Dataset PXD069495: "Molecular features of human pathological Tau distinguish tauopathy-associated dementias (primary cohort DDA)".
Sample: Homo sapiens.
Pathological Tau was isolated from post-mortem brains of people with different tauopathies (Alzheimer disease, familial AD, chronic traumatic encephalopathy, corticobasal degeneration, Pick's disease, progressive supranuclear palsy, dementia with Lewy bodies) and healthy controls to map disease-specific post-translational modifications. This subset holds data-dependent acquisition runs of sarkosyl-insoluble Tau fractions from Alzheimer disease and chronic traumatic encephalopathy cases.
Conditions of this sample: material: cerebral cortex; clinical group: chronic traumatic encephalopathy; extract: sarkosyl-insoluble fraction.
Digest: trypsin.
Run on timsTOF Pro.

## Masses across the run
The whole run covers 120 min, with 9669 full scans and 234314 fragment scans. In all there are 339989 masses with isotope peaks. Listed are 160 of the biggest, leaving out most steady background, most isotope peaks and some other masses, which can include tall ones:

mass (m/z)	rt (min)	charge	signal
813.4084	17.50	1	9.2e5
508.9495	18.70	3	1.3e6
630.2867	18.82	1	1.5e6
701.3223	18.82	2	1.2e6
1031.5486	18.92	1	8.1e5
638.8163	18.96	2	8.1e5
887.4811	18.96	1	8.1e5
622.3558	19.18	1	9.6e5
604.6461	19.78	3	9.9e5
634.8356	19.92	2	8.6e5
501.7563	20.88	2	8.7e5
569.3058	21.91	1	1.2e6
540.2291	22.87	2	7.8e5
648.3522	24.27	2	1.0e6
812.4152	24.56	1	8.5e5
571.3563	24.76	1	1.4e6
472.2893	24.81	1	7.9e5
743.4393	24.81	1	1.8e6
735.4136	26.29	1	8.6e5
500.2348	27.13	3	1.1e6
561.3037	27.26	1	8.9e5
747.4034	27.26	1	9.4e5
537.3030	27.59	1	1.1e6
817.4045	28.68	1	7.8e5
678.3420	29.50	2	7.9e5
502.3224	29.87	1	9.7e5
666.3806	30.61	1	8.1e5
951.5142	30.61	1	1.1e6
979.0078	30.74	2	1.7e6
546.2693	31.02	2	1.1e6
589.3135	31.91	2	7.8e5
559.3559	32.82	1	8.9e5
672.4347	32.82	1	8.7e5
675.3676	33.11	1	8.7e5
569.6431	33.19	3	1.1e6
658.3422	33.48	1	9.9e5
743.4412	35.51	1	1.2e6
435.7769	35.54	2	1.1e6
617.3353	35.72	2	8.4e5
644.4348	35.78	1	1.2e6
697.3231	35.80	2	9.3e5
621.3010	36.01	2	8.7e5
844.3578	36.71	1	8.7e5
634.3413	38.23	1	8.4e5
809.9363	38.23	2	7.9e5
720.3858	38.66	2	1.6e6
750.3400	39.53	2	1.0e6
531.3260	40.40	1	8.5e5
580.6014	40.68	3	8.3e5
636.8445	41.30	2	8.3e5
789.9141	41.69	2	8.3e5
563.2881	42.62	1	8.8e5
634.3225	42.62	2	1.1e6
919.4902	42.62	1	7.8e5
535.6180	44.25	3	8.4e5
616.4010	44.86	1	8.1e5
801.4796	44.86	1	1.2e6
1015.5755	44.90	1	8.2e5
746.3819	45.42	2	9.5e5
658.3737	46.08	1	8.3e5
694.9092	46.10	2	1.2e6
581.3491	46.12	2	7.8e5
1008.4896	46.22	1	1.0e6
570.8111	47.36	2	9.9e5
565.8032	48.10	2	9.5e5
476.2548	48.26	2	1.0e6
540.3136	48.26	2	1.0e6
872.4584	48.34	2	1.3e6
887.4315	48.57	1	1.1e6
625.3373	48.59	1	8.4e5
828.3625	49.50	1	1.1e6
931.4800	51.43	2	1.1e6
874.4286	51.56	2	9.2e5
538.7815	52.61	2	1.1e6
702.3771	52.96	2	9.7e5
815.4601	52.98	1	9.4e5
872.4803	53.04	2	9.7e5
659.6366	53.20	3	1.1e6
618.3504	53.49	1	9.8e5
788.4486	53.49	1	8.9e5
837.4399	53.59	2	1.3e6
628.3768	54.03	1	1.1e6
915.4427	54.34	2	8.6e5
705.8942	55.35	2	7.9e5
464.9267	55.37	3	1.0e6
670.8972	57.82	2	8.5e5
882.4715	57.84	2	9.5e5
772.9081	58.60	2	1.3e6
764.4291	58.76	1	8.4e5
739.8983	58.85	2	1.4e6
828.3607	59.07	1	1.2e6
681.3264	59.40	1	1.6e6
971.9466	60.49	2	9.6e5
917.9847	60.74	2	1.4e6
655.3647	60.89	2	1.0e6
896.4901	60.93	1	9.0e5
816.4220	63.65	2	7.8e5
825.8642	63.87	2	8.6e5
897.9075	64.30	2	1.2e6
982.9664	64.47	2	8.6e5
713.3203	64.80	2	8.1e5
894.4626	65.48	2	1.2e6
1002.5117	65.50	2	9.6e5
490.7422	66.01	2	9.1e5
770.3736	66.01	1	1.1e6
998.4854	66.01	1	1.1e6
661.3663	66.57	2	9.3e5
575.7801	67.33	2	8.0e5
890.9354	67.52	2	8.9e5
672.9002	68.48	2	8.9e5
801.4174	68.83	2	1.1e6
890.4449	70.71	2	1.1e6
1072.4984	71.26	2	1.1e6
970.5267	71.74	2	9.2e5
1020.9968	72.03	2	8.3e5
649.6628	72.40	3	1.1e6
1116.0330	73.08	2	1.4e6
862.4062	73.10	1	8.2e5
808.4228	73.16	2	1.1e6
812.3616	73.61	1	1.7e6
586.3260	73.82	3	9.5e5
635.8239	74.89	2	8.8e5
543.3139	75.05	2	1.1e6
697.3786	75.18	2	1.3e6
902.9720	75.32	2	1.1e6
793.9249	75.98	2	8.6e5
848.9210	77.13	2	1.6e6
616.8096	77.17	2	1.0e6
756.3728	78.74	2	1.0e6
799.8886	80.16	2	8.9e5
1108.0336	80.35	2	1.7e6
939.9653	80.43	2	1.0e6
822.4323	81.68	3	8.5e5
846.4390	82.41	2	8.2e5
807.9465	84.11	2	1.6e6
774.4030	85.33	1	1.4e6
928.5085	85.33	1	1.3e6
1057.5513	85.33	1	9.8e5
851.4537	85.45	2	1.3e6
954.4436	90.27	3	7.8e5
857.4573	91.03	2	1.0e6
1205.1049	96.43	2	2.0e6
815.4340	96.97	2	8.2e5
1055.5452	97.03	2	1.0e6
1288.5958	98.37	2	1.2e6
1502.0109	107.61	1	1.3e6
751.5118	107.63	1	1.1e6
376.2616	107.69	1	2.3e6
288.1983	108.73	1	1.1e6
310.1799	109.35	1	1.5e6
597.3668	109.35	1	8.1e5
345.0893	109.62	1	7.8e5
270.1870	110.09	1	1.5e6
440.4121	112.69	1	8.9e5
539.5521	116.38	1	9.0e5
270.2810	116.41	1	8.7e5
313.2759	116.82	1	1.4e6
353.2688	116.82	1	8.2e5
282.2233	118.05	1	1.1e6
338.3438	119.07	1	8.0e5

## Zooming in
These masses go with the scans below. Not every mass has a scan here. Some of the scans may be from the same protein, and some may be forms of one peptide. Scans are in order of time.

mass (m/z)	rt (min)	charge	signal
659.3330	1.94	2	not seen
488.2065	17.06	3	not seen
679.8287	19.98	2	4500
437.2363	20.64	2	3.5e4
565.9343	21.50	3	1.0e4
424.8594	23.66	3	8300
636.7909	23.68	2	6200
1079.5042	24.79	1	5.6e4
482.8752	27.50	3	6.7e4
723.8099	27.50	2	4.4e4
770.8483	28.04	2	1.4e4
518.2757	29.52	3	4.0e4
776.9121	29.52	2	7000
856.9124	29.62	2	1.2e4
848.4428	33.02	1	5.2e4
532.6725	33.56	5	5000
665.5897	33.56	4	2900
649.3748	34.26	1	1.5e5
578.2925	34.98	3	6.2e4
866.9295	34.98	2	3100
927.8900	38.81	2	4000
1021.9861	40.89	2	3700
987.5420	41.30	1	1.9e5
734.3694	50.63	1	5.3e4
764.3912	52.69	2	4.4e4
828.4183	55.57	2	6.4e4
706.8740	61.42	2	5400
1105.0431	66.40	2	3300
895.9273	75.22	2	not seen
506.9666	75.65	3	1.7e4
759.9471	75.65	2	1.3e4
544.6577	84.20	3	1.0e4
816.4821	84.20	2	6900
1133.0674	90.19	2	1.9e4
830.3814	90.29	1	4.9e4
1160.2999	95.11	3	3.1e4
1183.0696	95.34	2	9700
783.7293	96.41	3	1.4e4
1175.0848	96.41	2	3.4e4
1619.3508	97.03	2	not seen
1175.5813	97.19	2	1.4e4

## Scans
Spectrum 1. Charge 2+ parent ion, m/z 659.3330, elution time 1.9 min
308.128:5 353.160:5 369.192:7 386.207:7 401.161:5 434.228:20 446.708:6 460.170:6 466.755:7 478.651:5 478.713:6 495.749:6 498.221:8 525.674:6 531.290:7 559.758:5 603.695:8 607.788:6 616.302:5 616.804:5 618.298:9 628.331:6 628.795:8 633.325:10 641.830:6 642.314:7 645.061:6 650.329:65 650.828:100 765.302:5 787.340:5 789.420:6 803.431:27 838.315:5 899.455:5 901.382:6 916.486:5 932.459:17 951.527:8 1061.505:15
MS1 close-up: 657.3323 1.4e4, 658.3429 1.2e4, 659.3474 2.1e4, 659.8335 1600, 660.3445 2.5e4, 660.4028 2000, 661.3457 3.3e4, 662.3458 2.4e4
Interpretation: QKEEGLQASAEK
Match confidence: strong, 90%
Could also be: none
Marked peaks:
  650.83 parent-NH3²⁺
  650.33 parent-H2O²⁺
  803.43 y8
  434.23 y4
  633.33 y6
  498.22 b4-NH3
  386.21 b3
  616.30 y6-NH3

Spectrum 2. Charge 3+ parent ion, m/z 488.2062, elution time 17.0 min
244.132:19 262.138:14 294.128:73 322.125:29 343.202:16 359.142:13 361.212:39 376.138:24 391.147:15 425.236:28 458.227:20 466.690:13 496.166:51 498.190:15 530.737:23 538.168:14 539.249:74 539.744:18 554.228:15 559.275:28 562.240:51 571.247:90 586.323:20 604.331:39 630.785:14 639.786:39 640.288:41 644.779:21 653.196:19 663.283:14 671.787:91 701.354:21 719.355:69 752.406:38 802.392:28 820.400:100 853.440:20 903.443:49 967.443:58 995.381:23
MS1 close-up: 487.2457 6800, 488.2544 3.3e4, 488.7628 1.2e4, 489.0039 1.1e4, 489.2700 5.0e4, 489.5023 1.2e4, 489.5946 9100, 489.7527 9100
Interpretation: C(+71.04)FC(+71.04)M(+15.99)TDDKVDK
Match confidence: very strong, 99%
Could also be: none
Marked peaks:
  820.40 y7
  571.25 y9²⁺
  539.25 y9-CH4SO²⁺
  294.13 a2
  719.36 y6
  967.44 y8
  496.17 b3
  562.24 y9-H2O²⁺
  903.44 y8-CH4SO
  361.21 y3
  604.33 y5
  322.13 b2
  802.39 y7-H2O
  701.35 y6-H2O
  644.78 y10²⁺
  458.23 int(DDKV)
  586.32 y5-H2O
  244.13 y2-H2O
  343.20 y3-H2O
  262.14 y2

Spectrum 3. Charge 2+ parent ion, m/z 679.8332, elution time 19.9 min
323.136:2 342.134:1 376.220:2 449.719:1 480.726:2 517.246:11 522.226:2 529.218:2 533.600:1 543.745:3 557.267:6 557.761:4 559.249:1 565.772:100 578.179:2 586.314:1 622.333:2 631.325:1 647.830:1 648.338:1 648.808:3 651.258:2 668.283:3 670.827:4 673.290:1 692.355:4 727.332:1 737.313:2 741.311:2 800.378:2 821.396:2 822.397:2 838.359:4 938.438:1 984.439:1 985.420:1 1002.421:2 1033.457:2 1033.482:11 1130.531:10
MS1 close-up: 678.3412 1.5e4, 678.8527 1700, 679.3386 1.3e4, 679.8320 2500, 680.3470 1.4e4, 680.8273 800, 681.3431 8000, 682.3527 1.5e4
Interpretation: DIPPDETQSTQK
Match confidence: strong, 90%
Could also be: none
Marked peaks:
  565.77 y10²⁺
  517.25 y9²⁺
  1033.48 y9
  1130.53 y10
  557.27 y10-NH3²⁺
  670.83 parent-H2O²⁺
  692.36 y6
  376.22 y3
  821.40 y7

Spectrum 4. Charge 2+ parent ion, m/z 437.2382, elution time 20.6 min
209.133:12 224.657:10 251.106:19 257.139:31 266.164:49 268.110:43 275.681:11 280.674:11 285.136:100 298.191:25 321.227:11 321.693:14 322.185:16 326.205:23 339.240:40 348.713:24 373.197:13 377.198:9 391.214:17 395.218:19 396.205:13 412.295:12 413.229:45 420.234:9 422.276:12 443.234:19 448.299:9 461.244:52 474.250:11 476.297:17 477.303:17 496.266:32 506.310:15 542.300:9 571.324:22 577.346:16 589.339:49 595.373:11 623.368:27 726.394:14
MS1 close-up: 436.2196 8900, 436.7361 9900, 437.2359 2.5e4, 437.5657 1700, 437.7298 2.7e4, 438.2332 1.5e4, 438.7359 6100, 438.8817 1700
Interpretation: FHKPITM
Match confidence: strong, 90%
Could also be: none
Marked peaks:
  285.14 b2
  461.24 y4
  589.34 y5
  266.16 int(HK)
  413.23 b3
  339.24 int(KPI)
  257.14 a2
  623.37 b5
  571.32 y5-H2O
  251.11 y2
  443.23 y4-H2O
  395.22 b3-H2O
  476.30 int(HKPI)
  726.39 y6
  396.21 b3-NH3
  595.37 a5

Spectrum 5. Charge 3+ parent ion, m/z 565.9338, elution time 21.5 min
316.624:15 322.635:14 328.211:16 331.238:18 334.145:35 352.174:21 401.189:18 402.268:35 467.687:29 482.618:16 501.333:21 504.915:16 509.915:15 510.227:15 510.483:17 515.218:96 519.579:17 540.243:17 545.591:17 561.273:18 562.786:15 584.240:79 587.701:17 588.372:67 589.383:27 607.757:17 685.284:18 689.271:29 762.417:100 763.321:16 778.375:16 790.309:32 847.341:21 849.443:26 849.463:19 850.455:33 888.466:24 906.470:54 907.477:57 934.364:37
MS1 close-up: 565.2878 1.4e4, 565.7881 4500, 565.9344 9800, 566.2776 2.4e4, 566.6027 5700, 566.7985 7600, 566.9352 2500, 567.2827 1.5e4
Interpretation: RQDDC(+71.04)TGSC(+71.04)SVALAK
Match confidence: very strong, 99%
Could also be: none
Marked peaks:
  762.42 y7
  515.22 b4
  588.37 y6
  907.48 y9 13C
  906.47 y9
  934.36 b8
  402.27 y4
  790.31 b6
  467.69 b8²⁺
  689.27 b5
  849.44 y8
  888.47 y9-H2O
  501.33 y5
  847.34 b7
  331.24 y3

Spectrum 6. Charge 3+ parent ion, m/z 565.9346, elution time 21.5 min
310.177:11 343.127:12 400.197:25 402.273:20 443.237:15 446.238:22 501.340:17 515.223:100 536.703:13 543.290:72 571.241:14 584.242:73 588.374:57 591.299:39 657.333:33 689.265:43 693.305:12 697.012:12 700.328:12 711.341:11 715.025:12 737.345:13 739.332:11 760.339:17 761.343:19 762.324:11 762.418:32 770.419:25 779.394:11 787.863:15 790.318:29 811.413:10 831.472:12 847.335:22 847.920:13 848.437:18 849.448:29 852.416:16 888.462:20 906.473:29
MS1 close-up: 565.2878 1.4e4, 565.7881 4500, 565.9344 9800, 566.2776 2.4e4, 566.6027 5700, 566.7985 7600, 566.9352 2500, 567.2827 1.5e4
Same precursor as scan 5 and at about the same time. The peaks in common include scan 5's b6, b7, y4, y5, y6, y7, y8 and y9.
Interpretation: RQDDC(+71.04)TGSC(+71.04)SVALAK
Match confidence: very strong, 99%
Could also be: none
Marked peaks:
  515.22 b4
  588.37 y6
  689.27 b5
  762.42 y7
  790.32 b6
  906.47 y9
  849.45 y8
  400.20 b3
  847.34 b7
  402.27 y4
  888.46 y9-H2O
  761.34 y14-H2O²⁺
  501.34 y5
  762.32 a6

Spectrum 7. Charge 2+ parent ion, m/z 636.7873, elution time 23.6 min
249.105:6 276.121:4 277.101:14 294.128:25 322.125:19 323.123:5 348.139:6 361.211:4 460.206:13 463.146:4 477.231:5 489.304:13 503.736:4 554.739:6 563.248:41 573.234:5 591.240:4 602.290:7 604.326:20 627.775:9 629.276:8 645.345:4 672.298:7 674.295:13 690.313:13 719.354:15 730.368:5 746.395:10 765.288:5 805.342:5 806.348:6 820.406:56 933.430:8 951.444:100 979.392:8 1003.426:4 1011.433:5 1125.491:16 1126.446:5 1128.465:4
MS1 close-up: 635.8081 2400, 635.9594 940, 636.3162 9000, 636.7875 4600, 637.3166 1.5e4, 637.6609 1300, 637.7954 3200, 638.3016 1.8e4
Compared with scan 2, the neutral mass is about 190.04 Da lighter. Shared peaks include scan 2's y3, y5, y6 and y7.
Interpretation: FC(+71.04)MTDDKVDK
Match confidence: very strong, 99%
Could also be: none
Marked peaks:
  951.44 y8
  820.41 y7
  563.25 y9²⁺
  294.13 a2
  604.33 y5
  322.13 b2
  1125.49 y9
  719.35 y6
  460.21 int(TDDK)
  489.30 y4
  627.78 parent-H2O²⁺
  933.43 y8-H2O
  554.74 y9-NH3²⁺
  1126.45 b9
  1011.43 b8
  361.21 y3
  463.15 int(MTDD)

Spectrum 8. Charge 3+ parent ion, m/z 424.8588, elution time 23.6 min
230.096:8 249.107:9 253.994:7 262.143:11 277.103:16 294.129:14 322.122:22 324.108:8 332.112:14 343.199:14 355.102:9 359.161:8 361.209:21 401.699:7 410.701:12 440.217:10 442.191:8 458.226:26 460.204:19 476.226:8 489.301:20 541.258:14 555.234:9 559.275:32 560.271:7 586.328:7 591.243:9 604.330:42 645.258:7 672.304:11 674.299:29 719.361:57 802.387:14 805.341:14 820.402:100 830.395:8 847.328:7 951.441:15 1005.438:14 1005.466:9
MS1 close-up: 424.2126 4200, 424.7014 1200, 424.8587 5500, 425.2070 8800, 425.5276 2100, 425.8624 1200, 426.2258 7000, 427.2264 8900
Same neutral mass as scan 7, at another charge and at about the same time. The peaks in common include scan 7's b2, y3, y4, y5, y6, y7 and y8.
Interpretation: FC(+71.04)MTDDKVDK
Match confidence: very strong, 99%
Could also be: none
Marked peaks:
  820.40 y7
  719.36 y6
  604.33 y5
  458.23 int(DDKV)
  322.12 b2
  361.21 y3
  489.30 y4
  460.20 int(TDDK)
  951.44 y8
  343.20 y3-H2O
  294.13 a2
  802.39 y7-H2O
  410.70 y7²⁺
  262.14 y2
  476.23 y8²⁺
  401.70 y7-H2O²⁺
  586.33 y5-H2O

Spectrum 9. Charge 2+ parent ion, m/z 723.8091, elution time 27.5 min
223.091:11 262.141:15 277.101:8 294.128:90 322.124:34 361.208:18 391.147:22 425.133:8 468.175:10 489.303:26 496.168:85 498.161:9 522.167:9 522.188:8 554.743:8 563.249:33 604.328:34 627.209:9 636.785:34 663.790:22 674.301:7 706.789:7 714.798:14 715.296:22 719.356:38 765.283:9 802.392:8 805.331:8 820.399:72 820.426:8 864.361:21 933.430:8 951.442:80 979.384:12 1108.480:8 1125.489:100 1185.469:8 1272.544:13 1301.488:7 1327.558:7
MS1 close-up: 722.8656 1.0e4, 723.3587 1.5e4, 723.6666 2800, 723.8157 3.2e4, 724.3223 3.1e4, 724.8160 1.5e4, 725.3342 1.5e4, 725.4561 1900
Relative to scan 2, this peptide measures about 15.99 Da lighter. Recurring here: that scan's b2, b3, y2, y3, y5, y6 and y7. Moved by the same mass, divided by the ion's charge: scan 2's y8 to 951.44, y9²⁺ to 563.25, y10²⁺ to 636.79.
Interpretation: C(+71.04)FC(+71.04)MTDDKVDK
Match confidence: very strong, 99%
Could also be: none
Marked peaks:
  1125.49 y9
  294.13 a2
  496.17 b3
  951.44 y8
  820.40 y7
  719.36 y6
  322.12 b2
  604.33 y5
  636.79 y10²⁺
  563.25 y9²⁺
  489.30 y4
  715.30 parent-NH3²⁺
  361.21 y3
  262.14 y2
  714.80 parent-H2O²⁺
  1272.54 y10
  468.18 a3
  522.17 int(C(+71.04)MTD)
  627.21 b4
  1185.47 b9
  554.74 y9-NH3²⁺
  933.43 y8-H2O
  802.39 y7-H2O

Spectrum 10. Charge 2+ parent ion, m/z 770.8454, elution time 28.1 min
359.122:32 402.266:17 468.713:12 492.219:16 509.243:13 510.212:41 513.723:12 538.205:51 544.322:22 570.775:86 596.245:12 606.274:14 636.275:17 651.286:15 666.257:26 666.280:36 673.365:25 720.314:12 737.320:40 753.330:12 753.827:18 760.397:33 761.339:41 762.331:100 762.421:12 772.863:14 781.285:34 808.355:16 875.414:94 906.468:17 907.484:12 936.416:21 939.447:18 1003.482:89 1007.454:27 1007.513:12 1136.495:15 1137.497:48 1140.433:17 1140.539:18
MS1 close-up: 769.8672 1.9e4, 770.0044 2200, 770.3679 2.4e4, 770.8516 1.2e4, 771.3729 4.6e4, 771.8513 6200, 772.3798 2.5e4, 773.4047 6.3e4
Interpretation: QDDC(+71.04)TGSC(+71.04)SVALAK picked at isotope +1
Match confidence: strong, 85%
Could also be: none
Marked peaks:
  761.34 parent-H2O²⁺
  359.12 b3
  402.27 y4
  906.47 y9
  1007.51 y10
  762.42 y7

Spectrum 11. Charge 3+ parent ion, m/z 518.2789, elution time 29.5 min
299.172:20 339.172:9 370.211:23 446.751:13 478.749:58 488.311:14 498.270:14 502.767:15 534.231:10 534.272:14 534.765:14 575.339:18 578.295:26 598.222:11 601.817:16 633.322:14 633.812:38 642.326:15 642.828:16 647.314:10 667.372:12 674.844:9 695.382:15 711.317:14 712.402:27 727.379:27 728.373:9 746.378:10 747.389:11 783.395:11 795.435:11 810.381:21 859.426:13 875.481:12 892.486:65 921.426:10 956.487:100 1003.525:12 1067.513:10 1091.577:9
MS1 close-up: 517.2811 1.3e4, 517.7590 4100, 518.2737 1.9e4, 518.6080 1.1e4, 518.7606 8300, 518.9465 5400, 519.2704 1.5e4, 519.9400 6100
Interpretation: VGLQAQPM(+15.99)HSELVK
Match confidence: very strong, 99%
Could also be: none
Marked peaks:
  956.49 y8
  892.49 y8-CH4SO
  478.75 y8²⁺
  633.81 y11-NH3²⁺
  712.40 y6
  727.38 y13²⁺
  578.30 y10²⁺
  370.21 int(GLQA)
  299.17 int(GLQ)
  575.34 y5
  642.83 y11²⁺ 13C
  695.38 y6-NH3
  642.33 y11²⁺
  488.31 y4
  633.32 y11-H2O²⁺
  711.32 int(PM(+15.99)HSEL)
  534.27 y9-NH3²⁺
  446.75 y8-CH4SO²⁺
  859.43 y7
  795.44 y7-CH4SO
  1067.51 y9-NH3

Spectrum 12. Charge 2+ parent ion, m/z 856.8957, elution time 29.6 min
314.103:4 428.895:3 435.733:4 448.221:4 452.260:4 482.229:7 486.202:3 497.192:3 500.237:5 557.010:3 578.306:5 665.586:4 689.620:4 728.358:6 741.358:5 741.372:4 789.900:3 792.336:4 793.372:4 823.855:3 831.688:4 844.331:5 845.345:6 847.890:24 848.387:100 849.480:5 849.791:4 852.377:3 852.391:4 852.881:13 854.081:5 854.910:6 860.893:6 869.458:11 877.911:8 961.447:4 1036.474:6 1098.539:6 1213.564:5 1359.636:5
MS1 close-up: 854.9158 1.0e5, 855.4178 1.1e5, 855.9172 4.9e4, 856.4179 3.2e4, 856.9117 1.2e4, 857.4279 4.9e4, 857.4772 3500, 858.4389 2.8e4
Interpretation: QELEDNDKYQQFR
Match confidence: very strong, 99%
Could also be: none
Marked peaks:
  848.39 parent-NH3²⁺
  847.89 parent-H2O²⁺
  869.46 y6
  482.23 b4-H2O
  728.36 y11²⁺
  1098.54 y8
  578.31 y4
  500.24 b4
  1213.56 y9
  844.33 b7
  741.37 y5

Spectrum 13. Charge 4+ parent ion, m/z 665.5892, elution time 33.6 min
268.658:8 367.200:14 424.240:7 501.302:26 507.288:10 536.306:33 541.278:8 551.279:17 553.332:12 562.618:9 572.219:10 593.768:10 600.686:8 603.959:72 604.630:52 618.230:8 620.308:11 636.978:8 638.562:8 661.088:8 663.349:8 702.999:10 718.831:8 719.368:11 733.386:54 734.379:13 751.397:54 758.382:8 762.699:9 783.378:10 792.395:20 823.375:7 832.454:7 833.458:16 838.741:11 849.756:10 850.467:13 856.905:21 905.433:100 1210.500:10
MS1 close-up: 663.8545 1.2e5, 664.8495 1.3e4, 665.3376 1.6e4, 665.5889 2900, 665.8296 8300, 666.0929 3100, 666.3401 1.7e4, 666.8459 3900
Interpretation: IPEPVQSVPEEESHRESEVPKEK
Match confidence: strong, 90%
Could also be: none
Marked peaks:
  905.43 y15²⁺
  603.96 y15³⁺
  733.39 b7-H2O
  751.40 b7
  536.31 b5
  501.30 y4
  856.91 y14²⁺
  792.40 y13²⁺
  551.28 int(PEPVQ)
  734.38 b7-NH3
  850.47 b8
  783.38 y13-H2O²⁺
  572.22 int(PEEES)
  636.98 y16³⁺
  663.35 y11²⁺
  661.09 parent-H2O⁴⁺
  832.45 b8-H2O

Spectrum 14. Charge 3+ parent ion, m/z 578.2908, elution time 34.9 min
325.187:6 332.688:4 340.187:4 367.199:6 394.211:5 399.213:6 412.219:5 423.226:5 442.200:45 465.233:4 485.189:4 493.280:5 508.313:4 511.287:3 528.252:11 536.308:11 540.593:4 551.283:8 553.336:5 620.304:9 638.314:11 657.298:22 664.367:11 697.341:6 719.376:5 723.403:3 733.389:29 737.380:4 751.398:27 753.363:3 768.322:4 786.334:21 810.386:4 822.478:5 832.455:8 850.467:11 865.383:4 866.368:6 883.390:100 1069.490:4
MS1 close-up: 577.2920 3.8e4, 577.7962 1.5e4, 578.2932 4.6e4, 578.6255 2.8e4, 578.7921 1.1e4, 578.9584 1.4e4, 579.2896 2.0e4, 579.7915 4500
Compared with scan 13, the neutral mass is about 926.48 Da lighter. Shared peaks include that scan's b5, b7 and b8. Moved by the same mass, divided by the ion's charge: that scan's y15²⁺ to 442.20 (y7²⁺ here).
Interpretation: IPEPVQSVPEEESHR
Match confidence: very strong, 99%
Could also be: none
Marked peaks:
  883.39 y7
  442.20 y7²⁺
  733.39 b7-H2O
  751.40 b7
  657.30 y5
  786.33 y6
  528.25 y4
  536.31 b5
  850.47 b8
  664.37 b6
  638.31 int(PEPVQS)
  832.46 b8-H2O
  551.28 int(PEPVQ)
  697.34 y12²⁺
  325.19 int(PVQ)
  866.37 y7-NH3
  399.21 y3
  423.23 int(PEPV)
  412.22 int(PVQS)
  1069.49 y9
  865.38 y7-H2O
  485.19 int(PEEE)
  340.19 b3
  768.32 y6-H2O
  540.59 y14³⁺
  810.39 y14²⁺
  508.31 a5
  723.40 a7
  511.29 int(PVQSV)

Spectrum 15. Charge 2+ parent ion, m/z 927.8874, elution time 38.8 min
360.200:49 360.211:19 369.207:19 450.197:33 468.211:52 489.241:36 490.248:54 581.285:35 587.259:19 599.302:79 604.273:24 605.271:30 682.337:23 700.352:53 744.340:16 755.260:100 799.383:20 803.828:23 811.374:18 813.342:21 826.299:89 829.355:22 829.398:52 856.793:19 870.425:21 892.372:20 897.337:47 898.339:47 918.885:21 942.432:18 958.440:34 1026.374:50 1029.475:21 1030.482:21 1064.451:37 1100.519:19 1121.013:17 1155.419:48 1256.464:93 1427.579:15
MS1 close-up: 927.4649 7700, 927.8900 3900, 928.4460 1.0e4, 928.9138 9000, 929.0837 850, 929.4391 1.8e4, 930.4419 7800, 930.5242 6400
Interpretation: ETPTGLTEEAAC(+47.98)DEGQR
Match confidence: strong, 90%
Could also be: none
Marked peaks:
  755.26 y6
  1256.46 y11
  826.30 y7
  599.30 b6
  700.35 b7
  468.21 b5-H2O
  829.40 b8
  1026.37 y9
  360.20 y3
  1155.42 y10
  897.34 y8
  898.34 y8 13C
  489.24 y4
  581.29 b6-H2O
  958.44 b9
  604.27 y5
  803.83 y15-H2O²⁺
  682.34 b7-H2O
  1030.48 b10 13C
  918.89 parent-H2O²⁺
  1029.48 b10
  1100.52 b11
  811.37 b8-H2O

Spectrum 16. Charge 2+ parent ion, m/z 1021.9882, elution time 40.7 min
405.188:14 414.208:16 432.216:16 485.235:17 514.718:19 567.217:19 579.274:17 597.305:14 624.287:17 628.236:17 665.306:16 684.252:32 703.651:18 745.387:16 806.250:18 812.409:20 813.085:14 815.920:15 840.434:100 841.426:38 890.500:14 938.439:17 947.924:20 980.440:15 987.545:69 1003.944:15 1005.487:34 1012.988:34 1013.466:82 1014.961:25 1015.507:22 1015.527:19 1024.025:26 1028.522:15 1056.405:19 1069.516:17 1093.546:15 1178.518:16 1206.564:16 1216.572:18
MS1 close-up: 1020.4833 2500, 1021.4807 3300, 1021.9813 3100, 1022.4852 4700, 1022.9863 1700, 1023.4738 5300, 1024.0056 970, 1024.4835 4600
Interpretation: HTGSGEDESGVPVLVTSESR
Match confidence: weak, 60%
Could also be: none
Marked peaks:
  1013.47 parent-NH3²⁺
  987.55 y9
  1012.99 parent-H2O²⁺
  684.25 b7
  1056.41 b11
  579.27 y5
  890.50 y8

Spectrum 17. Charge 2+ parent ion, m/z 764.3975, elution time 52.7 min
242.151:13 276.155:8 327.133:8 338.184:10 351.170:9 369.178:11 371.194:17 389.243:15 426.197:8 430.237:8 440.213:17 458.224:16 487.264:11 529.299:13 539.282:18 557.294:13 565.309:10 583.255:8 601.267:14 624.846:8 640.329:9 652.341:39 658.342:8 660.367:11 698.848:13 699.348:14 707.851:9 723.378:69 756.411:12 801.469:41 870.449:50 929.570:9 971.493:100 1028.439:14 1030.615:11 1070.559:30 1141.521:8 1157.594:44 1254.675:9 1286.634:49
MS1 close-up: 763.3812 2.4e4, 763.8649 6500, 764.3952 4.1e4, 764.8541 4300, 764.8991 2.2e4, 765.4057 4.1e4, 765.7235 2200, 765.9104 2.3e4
Interpretation: IQESVTFASQVYR
Match confidence: very strong, 99%
Could also be: none
Marked peaks:
  971.49 y8
  723.38 y6
  870.45 y7
  1286.63 y11
  1157.59 y10
  652.34 y5
  1070.56 y9
  539.28 b5-H2O
  371.19 b3
  440.21 b4-H2O
  458.22 b4
  699.35 y12-NH3²⁺
  698.85 y12-H2O²⁺
  529.30 a5
  242.15 b2
  557.29 b5
  565.31 y4
  338.18 y2
  707.85 y12²⁺
  640.33 b6-H2O
  658.34 b6

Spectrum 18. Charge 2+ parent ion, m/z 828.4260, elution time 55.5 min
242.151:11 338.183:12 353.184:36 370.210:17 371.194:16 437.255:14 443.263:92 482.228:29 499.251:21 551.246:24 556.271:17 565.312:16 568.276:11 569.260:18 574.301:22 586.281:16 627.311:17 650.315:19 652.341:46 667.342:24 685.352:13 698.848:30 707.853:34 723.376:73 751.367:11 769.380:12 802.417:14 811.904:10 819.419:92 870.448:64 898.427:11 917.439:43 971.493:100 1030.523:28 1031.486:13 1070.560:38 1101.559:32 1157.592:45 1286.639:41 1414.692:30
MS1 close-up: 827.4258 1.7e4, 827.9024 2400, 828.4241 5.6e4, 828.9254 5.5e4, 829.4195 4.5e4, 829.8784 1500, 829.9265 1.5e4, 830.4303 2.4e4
Against scan 17, the neutral mass is about 128.06 Da heavier. Recurring here: that scan's y5, y6, y7, y8, y9, y10, y11 and y12²⁺. Moved by the same mass: that scan's b2 to 370.21 (b3 here), b3 to 499.25 (b4 here), b4 to 586.28 (b5 here), b5 to 685.35 (b6 here).
Interpretation: QIQESVTFASQVYR
Match confidence: very strong, 99%
Could also be: none
Marked peaks:
  971.49 y8
  819.42 parent-H2O²⁺
  723.38 y6
  870.45 y7
  652.34 y5
  1157.59 y10
  1286.64 y11
  1070.56 y9
  353.18 b3-NH3
  707.85 y12²⁺
  1414.69 y12
  698.85 y12-H2O²⁺
  482.23 b4-NH3
  667.34 b6-H2O
  499.25 b4
  569.26 b5-NH3
  370.21 b3
  586.28 b5
  565.31 y4
  437.26 y3
  685.35 b6
  769.38 b7-NH3
  338.18 y2
  568.28 b5-H2O
  242.15 b2
Probably co-isolated: LEQGQAIDDLMPAQK, charge 2, m/z 828.92; its peaks: b3 371.19, y4 443.26, b5 556.27, y5 574.30, b6 627.31, y7 802.42, y8 917.44, y9 1030.52, y10 1101.56

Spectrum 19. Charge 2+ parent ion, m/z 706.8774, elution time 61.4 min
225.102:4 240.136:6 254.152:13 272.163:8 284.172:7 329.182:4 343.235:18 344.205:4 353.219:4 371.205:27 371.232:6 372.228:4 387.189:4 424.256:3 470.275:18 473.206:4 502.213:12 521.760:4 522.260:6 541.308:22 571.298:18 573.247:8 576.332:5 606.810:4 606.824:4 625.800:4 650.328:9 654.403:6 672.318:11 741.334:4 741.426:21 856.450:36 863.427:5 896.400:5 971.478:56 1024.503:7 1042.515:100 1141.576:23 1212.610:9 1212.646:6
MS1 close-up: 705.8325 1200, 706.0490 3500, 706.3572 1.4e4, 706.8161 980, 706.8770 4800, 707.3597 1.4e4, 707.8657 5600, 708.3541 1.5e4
Interpretation: LSAVADDSLAVSHK
Match confidence: very strong, 99%
Could also be: none
Marked peaks:
  1042.52 y10
  971.48 y9
  856.45 y8
  371.21 y3
  1141.58 y11
  541.31 y5
  741.43 y7
  470.28 y4
  571.30 y11²⁺
  343.24 a4
  254.15 b3-H2O
  672.32 b7
  650.33 y13²⁺
  1212.61 y12
  272.16 b3
  1024.50 y10-H2O
  284.17 y2
  654.40 y6
  371.23 b4
  606.81 y12²⁺
  387.19 int(DSLA)
  329.18 int(SAVA)
  353.22 b4-H2O
  741.33 b8-H2O
  521.76 y10²⁺
  424.26 b5-H2O

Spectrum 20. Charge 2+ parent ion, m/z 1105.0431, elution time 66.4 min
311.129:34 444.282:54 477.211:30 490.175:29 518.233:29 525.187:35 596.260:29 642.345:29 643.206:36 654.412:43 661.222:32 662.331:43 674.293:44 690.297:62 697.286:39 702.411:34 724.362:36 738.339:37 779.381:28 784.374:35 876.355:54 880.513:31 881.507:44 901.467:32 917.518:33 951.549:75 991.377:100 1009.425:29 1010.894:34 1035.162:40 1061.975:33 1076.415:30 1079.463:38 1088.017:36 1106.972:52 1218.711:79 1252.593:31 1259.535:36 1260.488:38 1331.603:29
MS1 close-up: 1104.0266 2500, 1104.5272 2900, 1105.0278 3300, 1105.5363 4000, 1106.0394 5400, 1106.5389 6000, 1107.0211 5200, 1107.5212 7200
Interpretation: GSSEESLGEDPGLAPEPLPTVK
Match confidence: strong, 90%
Could also be: none
Marked peaks:
  991.38 b10
  1218.71 y12
  951.55 y9
  690.30 b7
  444.28 y4
  876.36 b9
  654.41 y6
  880.51 y8
  490.18 b5

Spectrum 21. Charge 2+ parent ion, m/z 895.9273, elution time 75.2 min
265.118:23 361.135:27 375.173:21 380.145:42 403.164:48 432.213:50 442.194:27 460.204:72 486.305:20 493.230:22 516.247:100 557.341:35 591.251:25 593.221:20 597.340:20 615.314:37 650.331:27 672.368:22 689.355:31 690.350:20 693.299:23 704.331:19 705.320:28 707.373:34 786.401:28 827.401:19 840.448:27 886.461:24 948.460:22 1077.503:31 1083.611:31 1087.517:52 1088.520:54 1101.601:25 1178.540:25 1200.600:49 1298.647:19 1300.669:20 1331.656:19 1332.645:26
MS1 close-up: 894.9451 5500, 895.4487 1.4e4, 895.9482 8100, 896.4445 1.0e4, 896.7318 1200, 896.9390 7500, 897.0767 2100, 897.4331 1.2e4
Interpretation: ASSDVMLN(-17.03)GFGGDAPTLR
Match confidence: weak, 40%
Could also be: none
Marked peaks:
  460.20 b5
  1088.52 y11 13C
  1087.52 y11
  1200.60 y12
  557.34 y5
  786.40 y8
  442.19 b5-H2O
  361.14 b4
  591.25 b6
  672.37 y6
  486.31 y4
  1331.66 y13
  704.33 b7

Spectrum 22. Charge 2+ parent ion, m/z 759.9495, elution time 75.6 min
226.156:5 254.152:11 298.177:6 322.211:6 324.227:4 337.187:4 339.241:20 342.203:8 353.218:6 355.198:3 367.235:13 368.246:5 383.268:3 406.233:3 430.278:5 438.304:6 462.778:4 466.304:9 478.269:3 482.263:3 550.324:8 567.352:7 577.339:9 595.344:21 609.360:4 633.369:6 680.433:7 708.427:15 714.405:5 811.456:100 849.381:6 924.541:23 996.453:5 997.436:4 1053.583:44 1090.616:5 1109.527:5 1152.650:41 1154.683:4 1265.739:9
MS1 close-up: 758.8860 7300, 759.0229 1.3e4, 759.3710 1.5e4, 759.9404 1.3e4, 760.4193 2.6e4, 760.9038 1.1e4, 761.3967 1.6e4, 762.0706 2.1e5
Interpretation: GPVIVEIPHFAALR
Match confidence: very strong, 99%
Could also be: none
Marked peaks:
  811.46 y7
  1053.58 y9
  1152.65 y10
  924.54 y8
  595.34 b6
  339.24 a4
  708.43 b7
  367.24 b4
  254.15 b3
  1265.74 y11
  577.34 y5
  466.30 b5
  342.20 int(IVE)
  680.43 a7
  567.35 a6
  633.37 y11²⁺
  430.28 y4
  226.16 a3
  714.41 y6
  462.78 y8²⁺
  406.23 y7²⁺

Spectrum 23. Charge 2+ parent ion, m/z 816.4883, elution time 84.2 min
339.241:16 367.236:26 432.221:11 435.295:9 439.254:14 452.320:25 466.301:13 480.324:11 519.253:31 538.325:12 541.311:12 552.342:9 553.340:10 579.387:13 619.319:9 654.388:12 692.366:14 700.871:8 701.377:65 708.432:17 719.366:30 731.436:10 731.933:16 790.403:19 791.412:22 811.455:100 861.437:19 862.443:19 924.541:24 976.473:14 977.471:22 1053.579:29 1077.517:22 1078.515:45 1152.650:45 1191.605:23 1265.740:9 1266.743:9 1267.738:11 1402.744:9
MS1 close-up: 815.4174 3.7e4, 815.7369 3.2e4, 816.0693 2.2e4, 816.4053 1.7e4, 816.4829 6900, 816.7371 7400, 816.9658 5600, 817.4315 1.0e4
Compared with scan 22, this peptide measures about 113.08 Da heavier. The peaks in common include that scan's y7, y8, y9, y10 and y11. Moved by the same mass: scan 22's b3 to 367.24 (b4 here), b4 to 480.32 (b5 here), b5 to 579.39 (b6 here), b6 to 708.43 (b7 here).
Interpretation: LGPVIVEIPHFAALR
Match confidence: strong, 90%
Could also be: none
Marked peaks:
  811.46 y7
  1152.65 y10
  1053.58 y9
  367.24 b4
  924.54 y8
  708.43 b7
  339.24 a4
  731.93 y13²⁺ 13C
  439.25 int(VEIP)
  579.39 b6
  538.33 int(PVIVE)
  1267.74 y11 13C2
  480.32 b5
  731.44 y13²⁺
  1266.74 y11 13C
  1265.74 y11

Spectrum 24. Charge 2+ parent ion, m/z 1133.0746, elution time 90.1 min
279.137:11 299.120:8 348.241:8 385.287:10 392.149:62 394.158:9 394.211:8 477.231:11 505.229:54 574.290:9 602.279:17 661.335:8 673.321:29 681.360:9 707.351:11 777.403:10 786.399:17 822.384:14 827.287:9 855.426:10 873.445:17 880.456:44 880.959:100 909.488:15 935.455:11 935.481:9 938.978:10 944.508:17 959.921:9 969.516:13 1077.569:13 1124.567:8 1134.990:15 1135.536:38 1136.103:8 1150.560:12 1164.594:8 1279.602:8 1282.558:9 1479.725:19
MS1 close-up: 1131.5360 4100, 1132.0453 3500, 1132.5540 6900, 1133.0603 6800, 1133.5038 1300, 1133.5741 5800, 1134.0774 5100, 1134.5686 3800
Interpretation: DEFLPALSLQ(+0.98)SGALDGSSESLK
Match confidence: moderate, 75%
Could also be: DEFLPALSLQSGALDGSSESLK picked at isotope +1 (very weak, 20%)
The 1 Da shift has two readings: isotope or deamidation.
Marked peaks, assuming the first:
  880.96 y18²⁺
  392.15 b3
  505.23 b4
  673.32 b6
  1479.73 y15
  873.45 b8
  786.40 b7
  602.28 b5
  822.38 y8
  1150.56 y12
  935.46 y9
  477.23 a4
  707.35 y7
  855.43 b8-H2O
  574.29 a5
  1279.60 y13
  1124.57 parent-NH3²⁺

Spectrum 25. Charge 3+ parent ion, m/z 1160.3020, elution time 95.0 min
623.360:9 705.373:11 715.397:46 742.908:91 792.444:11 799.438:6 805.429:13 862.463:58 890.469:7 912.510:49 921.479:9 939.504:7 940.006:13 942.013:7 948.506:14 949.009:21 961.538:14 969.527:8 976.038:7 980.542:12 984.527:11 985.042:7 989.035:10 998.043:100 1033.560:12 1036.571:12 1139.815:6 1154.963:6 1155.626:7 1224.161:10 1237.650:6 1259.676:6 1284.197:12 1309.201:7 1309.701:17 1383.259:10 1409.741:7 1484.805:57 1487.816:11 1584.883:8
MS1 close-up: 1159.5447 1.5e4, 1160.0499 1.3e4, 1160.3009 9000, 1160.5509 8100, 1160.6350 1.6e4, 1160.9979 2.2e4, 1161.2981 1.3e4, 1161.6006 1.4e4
Interpretation: IKQDSNLIGPEGGVLSSTVVPQVQAVFPEGALTK
Match confidence: strong, 90%
Could also be: none
Marked peaks:
  998.04 b20²⁺
  742.91 y14²⁺
  862.46 y8
  1484.81 y14
  912.51 b8
  715.40 y7
  949.01 b19²⁺ 13C
  1309.70 b26²⁺ 13C
  961.54 y9
  948.51 b19²⁺
  940.01 b19-NH3²⁺
  1284.20 y26²⁺
  792.44 y15²⁺
  1224.16 b24²⁺
  989.04 b20-H2O²⁺
  969.53 b9
  890.47 b18-NH3²⁺
  1309.20 b26²⁺
  939.50 b19-H2O²⁺
  1259.68 y12
  799.44 b7

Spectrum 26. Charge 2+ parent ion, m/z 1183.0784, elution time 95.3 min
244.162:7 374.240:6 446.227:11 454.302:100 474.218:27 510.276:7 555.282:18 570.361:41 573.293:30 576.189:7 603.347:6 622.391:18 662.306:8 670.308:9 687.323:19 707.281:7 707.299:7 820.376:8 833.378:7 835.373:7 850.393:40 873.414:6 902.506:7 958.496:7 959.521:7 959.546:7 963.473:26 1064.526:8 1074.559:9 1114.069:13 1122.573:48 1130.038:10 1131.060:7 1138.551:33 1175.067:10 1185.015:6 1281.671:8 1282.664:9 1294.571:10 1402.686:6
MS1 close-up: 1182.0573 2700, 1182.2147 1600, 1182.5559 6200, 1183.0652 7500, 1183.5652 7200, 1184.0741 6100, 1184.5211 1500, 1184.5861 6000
Interpretation: no reliable match

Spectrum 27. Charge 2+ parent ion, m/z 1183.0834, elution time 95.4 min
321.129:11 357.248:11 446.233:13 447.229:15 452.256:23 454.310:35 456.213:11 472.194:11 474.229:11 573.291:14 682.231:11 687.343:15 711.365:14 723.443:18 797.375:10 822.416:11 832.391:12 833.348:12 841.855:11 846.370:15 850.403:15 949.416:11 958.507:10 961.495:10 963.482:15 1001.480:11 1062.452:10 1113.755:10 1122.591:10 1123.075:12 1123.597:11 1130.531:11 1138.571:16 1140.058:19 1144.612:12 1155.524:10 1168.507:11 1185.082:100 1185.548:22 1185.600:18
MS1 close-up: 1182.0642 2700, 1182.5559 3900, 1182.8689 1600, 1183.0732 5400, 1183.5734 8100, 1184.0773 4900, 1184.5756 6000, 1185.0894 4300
Interpretation: no reliable match

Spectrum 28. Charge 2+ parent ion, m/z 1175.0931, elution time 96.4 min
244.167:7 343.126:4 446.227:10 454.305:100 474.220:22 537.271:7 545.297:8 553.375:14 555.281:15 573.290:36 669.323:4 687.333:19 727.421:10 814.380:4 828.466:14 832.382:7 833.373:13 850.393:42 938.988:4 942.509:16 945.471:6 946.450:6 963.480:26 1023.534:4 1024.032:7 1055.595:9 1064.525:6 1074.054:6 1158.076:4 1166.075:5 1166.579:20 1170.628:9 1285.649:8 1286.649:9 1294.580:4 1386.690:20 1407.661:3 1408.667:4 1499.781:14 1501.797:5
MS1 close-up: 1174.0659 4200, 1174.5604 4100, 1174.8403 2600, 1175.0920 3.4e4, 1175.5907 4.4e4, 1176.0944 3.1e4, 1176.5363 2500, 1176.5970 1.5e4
Interpretation: DSTGLVNYLTDDLNTC(+71.04)VPLPK
Match confidence: very strong, 99%
Could also be: none
Marked peaks:
  454.31 y4
  850.39 b8
  573.29 b6
  963.48 b9
  474.22 b5
  1166.58 parent-NH3²⁺
  1386.69 y12
  687.33 b7
  942.51 y8
  555.28 b6-H2O
  828.47 y7
  1499.78 y13
  553.38 y5
  833.37 b8-NH3
  727.42 y6
  446.23 a5
  1286.65 y11 13C
  1055.60 y9
  1170.63 y10
  1285.65 y11
  545.30 a6
  244.17 y2
  1024.03 y18²⁺ 13C
  832.38 b8-H2O
  1074.05 y19²⁺
  945.47 b9-H2O
  946.45 b9-NH3
  1064.53 b10
  1166.08 parent-H2O²⁺
  343.13 b4-H2O
  669.32 b7-H2O
  1294.58 b12
  1408.67 b13 13C
  1023.53 y18²⁺
  1407.66 b13

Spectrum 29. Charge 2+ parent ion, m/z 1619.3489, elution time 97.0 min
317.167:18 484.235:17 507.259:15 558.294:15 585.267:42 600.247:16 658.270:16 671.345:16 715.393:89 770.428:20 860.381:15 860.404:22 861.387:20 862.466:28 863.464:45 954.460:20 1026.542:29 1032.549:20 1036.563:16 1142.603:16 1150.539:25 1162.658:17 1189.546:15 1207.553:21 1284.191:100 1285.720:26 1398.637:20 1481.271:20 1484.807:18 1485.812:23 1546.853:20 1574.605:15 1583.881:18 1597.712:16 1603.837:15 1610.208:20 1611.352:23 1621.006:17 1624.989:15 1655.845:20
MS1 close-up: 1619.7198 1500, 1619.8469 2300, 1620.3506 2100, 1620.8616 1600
Compared with scan 25, the neutral mass is about 241.20 Da lighter. The peaks in common include that scan's y7, y8, y14 and y26²⁺.
Interpretation: QDSNLIGPEGGVLSSTVVPQVQAVFPEGALTK
Match confidence: weak, 60%
Could also be: none
Marked peaks:
  1284.19 y26²⁺
  715.39 y7
  862.47 y8
  1150.54 b12-NH3
  1485.81 y14 13C
  954.46 b9
  1583.88 y15
  1484.81 y14
  1142.60 y11-H2O
  671.35 b6

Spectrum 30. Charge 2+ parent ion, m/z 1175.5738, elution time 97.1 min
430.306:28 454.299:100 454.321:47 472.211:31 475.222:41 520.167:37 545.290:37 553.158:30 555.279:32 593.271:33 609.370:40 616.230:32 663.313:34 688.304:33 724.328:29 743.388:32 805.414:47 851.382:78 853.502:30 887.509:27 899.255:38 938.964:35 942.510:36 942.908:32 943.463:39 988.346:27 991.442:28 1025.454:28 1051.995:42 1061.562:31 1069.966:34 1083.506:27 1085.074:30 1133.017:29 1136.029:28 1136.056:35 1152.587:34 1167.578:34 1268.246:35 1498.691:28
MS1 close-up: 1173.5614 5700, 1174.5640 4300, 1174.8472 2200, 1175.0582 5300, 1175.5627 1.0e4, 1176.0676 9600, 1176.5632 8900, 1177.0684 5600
Against scan 28, this peptide measures about 0.96 Da heavier. Shared peaks include scan 28's y4 and y8. Moved by the same mass: scan 28's b7 to 688.30.
Interpretation: DSTGLVN(+0.98)YLTDDLNTC(+71.04)VPLPK
Match confidence: weak, 55%
Could also be: none
Marked peaks:
  454.30 y4
  851.38 b8
  942.51 y8
  938.96 y16²⁺
  1152.59 y10-H2O
  688.30 b7
  555.28 b6-H2O

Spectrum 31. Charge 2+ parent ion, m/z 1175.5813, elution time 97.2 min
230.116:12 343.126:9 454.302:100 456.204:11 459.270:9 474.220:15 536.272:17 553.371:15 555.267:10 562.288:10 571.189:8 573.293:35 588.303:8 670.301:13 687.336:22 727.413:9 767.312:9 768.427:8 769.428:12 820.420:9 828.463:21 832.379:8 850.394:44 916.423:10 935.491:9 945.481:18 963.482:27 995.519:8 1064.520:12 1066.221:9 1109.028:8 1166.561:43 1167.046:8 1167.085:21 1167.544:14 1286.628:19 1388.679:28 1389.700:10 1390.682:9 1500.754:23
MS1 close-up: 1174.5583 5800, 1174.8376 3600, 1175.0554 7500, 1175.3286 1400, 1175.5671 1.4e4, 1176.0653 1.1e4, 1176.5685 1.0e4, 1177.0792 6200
Compared with scan 28, the neutral mass is about 0.98 Da heavier. Recurring here: scan 28's b7, b8, b9, b10, y4, y5, y6 and y7. Moved by the same mass: that scan's y11 to 1286.63, y13 to 1500.75.
Interpretation: DSTGLVNYLTDDLN(+0.98)TC(+71.04)VPLPK
Match confidence: strong, 95%
Could also be: none
Marked peaks:
  454.30 y4
  850.39 b8
  1166.56 parent-H2O²⁺
  573.29 b6
  963.48 b9
  1500.75 y13
  687.34 b7
  828.46 y7
  1286.63 y11
  945.48 b9-H2O
  474.22 b5
  553.37 y5
  1167.54 parent-NH3²⁺ 13C
  670.30 b7-NH3
  1064.52 b10
  456.20 b5-H2O
  555.27 b6-H2O
  727.41 y6
  343.13 b4-H2O
  995.52 y17²⁺
  1167.05 parent-NH3²⁺
  832.38 b8-H2O

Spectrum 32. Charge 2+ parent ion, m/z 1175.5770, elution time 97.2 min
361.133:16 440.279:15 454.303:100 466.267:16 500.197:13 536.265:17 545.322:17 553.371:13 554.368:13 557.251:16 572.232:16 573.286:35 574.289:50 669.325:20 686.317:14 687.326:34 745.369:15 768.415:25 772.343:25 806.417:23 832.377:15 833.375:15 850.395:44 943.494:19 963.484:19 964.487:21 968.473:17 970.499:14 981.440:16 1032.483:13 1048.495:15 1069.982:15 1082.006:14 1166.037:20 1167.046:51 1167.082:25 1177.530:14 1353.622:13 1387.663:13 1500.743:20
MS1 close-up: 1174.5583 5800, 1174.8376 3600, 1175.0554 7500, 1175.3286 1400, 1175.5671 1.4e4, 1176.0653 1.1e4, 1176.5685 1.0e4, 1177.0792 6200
Same precursor as scan 31 and at about the same time. Recurring here: that scan's b6, b7, b8, b9, y4, y5 and y13.
Interpretation: DSTGLVNYLTDDLN(+0.98)TC(+71.04)VPLPK
Match confidence: strong, 85%
Could also be: none
Marked peaks:
  454.30 y4
  850.40 b8
  573.29 b6
  687.33 b7
  1167.08 parent-NH3²⁺
  964.49 b9 13C
  669.33 b7-H2O
  1500.74 y13
  963.48 b9
  943.49 y8
  361.13 b4
  832.38 b8-H2O
  833.38 b8-NH3
  1387.66 y12
  553.37 y5

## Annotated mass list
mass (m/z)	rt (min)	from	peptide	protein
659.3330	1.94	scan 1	QKEEGLQASAEK	ANK2
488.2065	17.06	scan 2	C(+71.04)FC(+71.04)M(+15.99)TDDKVDK	ANK2 (or a close relative)
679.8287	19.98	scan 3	DIPPDETQSTQK	ANK2
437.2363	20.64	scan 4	FHKPITM	ANK2 (or a close relative)
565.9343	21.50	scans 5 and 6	RQDDC(+71.04)TGSC(+71.04)SVALAK	ANK2
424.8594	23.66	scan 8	FC(+71.04)MTDDKVDK	ANK2 (or a close relative)
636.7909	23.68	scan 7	FC(+71.04)MTDDKVDK	ANK2 (or a close relative)
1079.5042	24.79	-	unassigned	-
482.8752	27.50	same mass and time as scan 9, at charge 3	C(+71.04)FC(+71.04)MTDDKVDK	ANK2 (or a close relative)
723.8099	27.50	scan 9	C(+71.04)FC(+71.04)MTDDKVDK	ANK2 (or a close relative)
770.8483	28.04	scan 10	QDDC(+71.04)TGSC(+71.04)SVALAK picked at isotope +1	ANK2
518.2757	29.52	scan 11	VGLQAQPM(+15.99)HSELVK	ANK2
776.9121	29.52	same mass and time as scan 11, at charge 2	VGLQAQPM(+15.99)HSELVK	ANK2
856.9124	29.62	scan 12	QELEDNDKYQQFR	ANK2
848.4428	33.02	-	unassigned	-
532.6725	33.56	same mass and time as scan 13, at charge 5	IPEPVQSVPEEESHRESEVPKEK	ANK2
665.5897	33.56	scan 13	IPEPVQSVPEEESHRESEVPKEK	ANK2
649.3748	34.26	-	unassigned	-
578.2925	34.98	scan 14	IPEPVQSVPEEESHR	ANK2
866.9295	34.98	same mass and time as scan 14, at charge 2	IPEPVQSVPEEESHR	ANK2
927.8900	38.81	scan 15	ETPTGLTEEAAC(+47.98)DEGQR	ANK2
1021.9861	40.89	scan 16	HTGSGEDESGVPVLVTSESR (uncertain)	ANK2, if the peptide is right
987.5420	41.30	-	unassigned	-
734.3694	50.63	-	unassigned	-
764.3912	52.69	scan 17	IQESVTFASQVYR	ANK2
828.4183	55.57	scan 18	QIQESVTFASQVYR	ANK2
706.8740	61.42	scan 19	LSAVADDSLAVSHK	ANK2
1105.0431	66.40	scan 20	GSSEESLGEDPGLAPEPLPTVK	ANK2
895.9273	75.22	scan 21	ASSDVMLN(-17.03)GFGGDAPTLR (only a guess)	ANK2, if the peptide is right
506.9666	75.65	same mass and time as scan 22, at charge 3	GPVIVEIPHFAALR	ANK2
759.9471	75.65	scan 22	GPVIVEIPHFAALR	ANK2
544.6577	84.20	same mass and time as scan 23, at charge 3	LGPVIVEIPHFAALR	ANK2
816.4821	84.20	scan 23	LGPVIVEIPHFAALR	ANK2
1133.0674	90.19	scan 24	DEFLPALSLQ(+0.98)SGALDGSSESLK (uncertain)	ANK2
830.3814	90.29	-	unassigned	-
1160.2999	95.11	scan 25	IKQDSNLIGPEGGVLSSTVVPQVQAVFPEGALTK	ANK2
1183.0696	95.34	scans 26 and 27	unassigned	-
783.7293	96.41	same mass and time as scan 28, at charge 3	DSTGLVNYLTDDLNTC(+71.04)VPLPK	ANK2
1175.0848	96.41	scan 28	DSTGLVNYLTDDLNTC(+71.04)VPLPK	ANK2
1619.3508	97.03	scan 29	QDSNLIGPEGGVLSSTVVPQVQAVFPEGALTK (uncertain)	ANK2, if the peptide is right
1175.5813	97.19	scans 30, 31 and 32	DSTGLVNYLTDDLN(+0.98)TC(+71.04)VPLPK	ANK2

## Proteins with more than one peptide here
- Scans 1, 2, 3, 4, 5, 6, 7, 8, 9, 10, 11, 12, 13, 14, 15, 17, 18, 19, 20, 22, 23, 24, 25, 28, 31 and 32: 21 peptides of Ankyrin-2 (ANK2, Q01484). These scans cover residues 1074-1088, 1157-1190, 1194-1207, 1229-1235, 1306-1319, 1346-1356, 1632-1652, 1681-1692, 1714-1725, 1731-1752, 2092-2114, 2142-2154, 2185-2206, 2323-2354 and 2421-2434 of its 3957 residues. 3 of the peptides could also come from a close relative. Scans 16, 21, 29 and 30 may belong here too.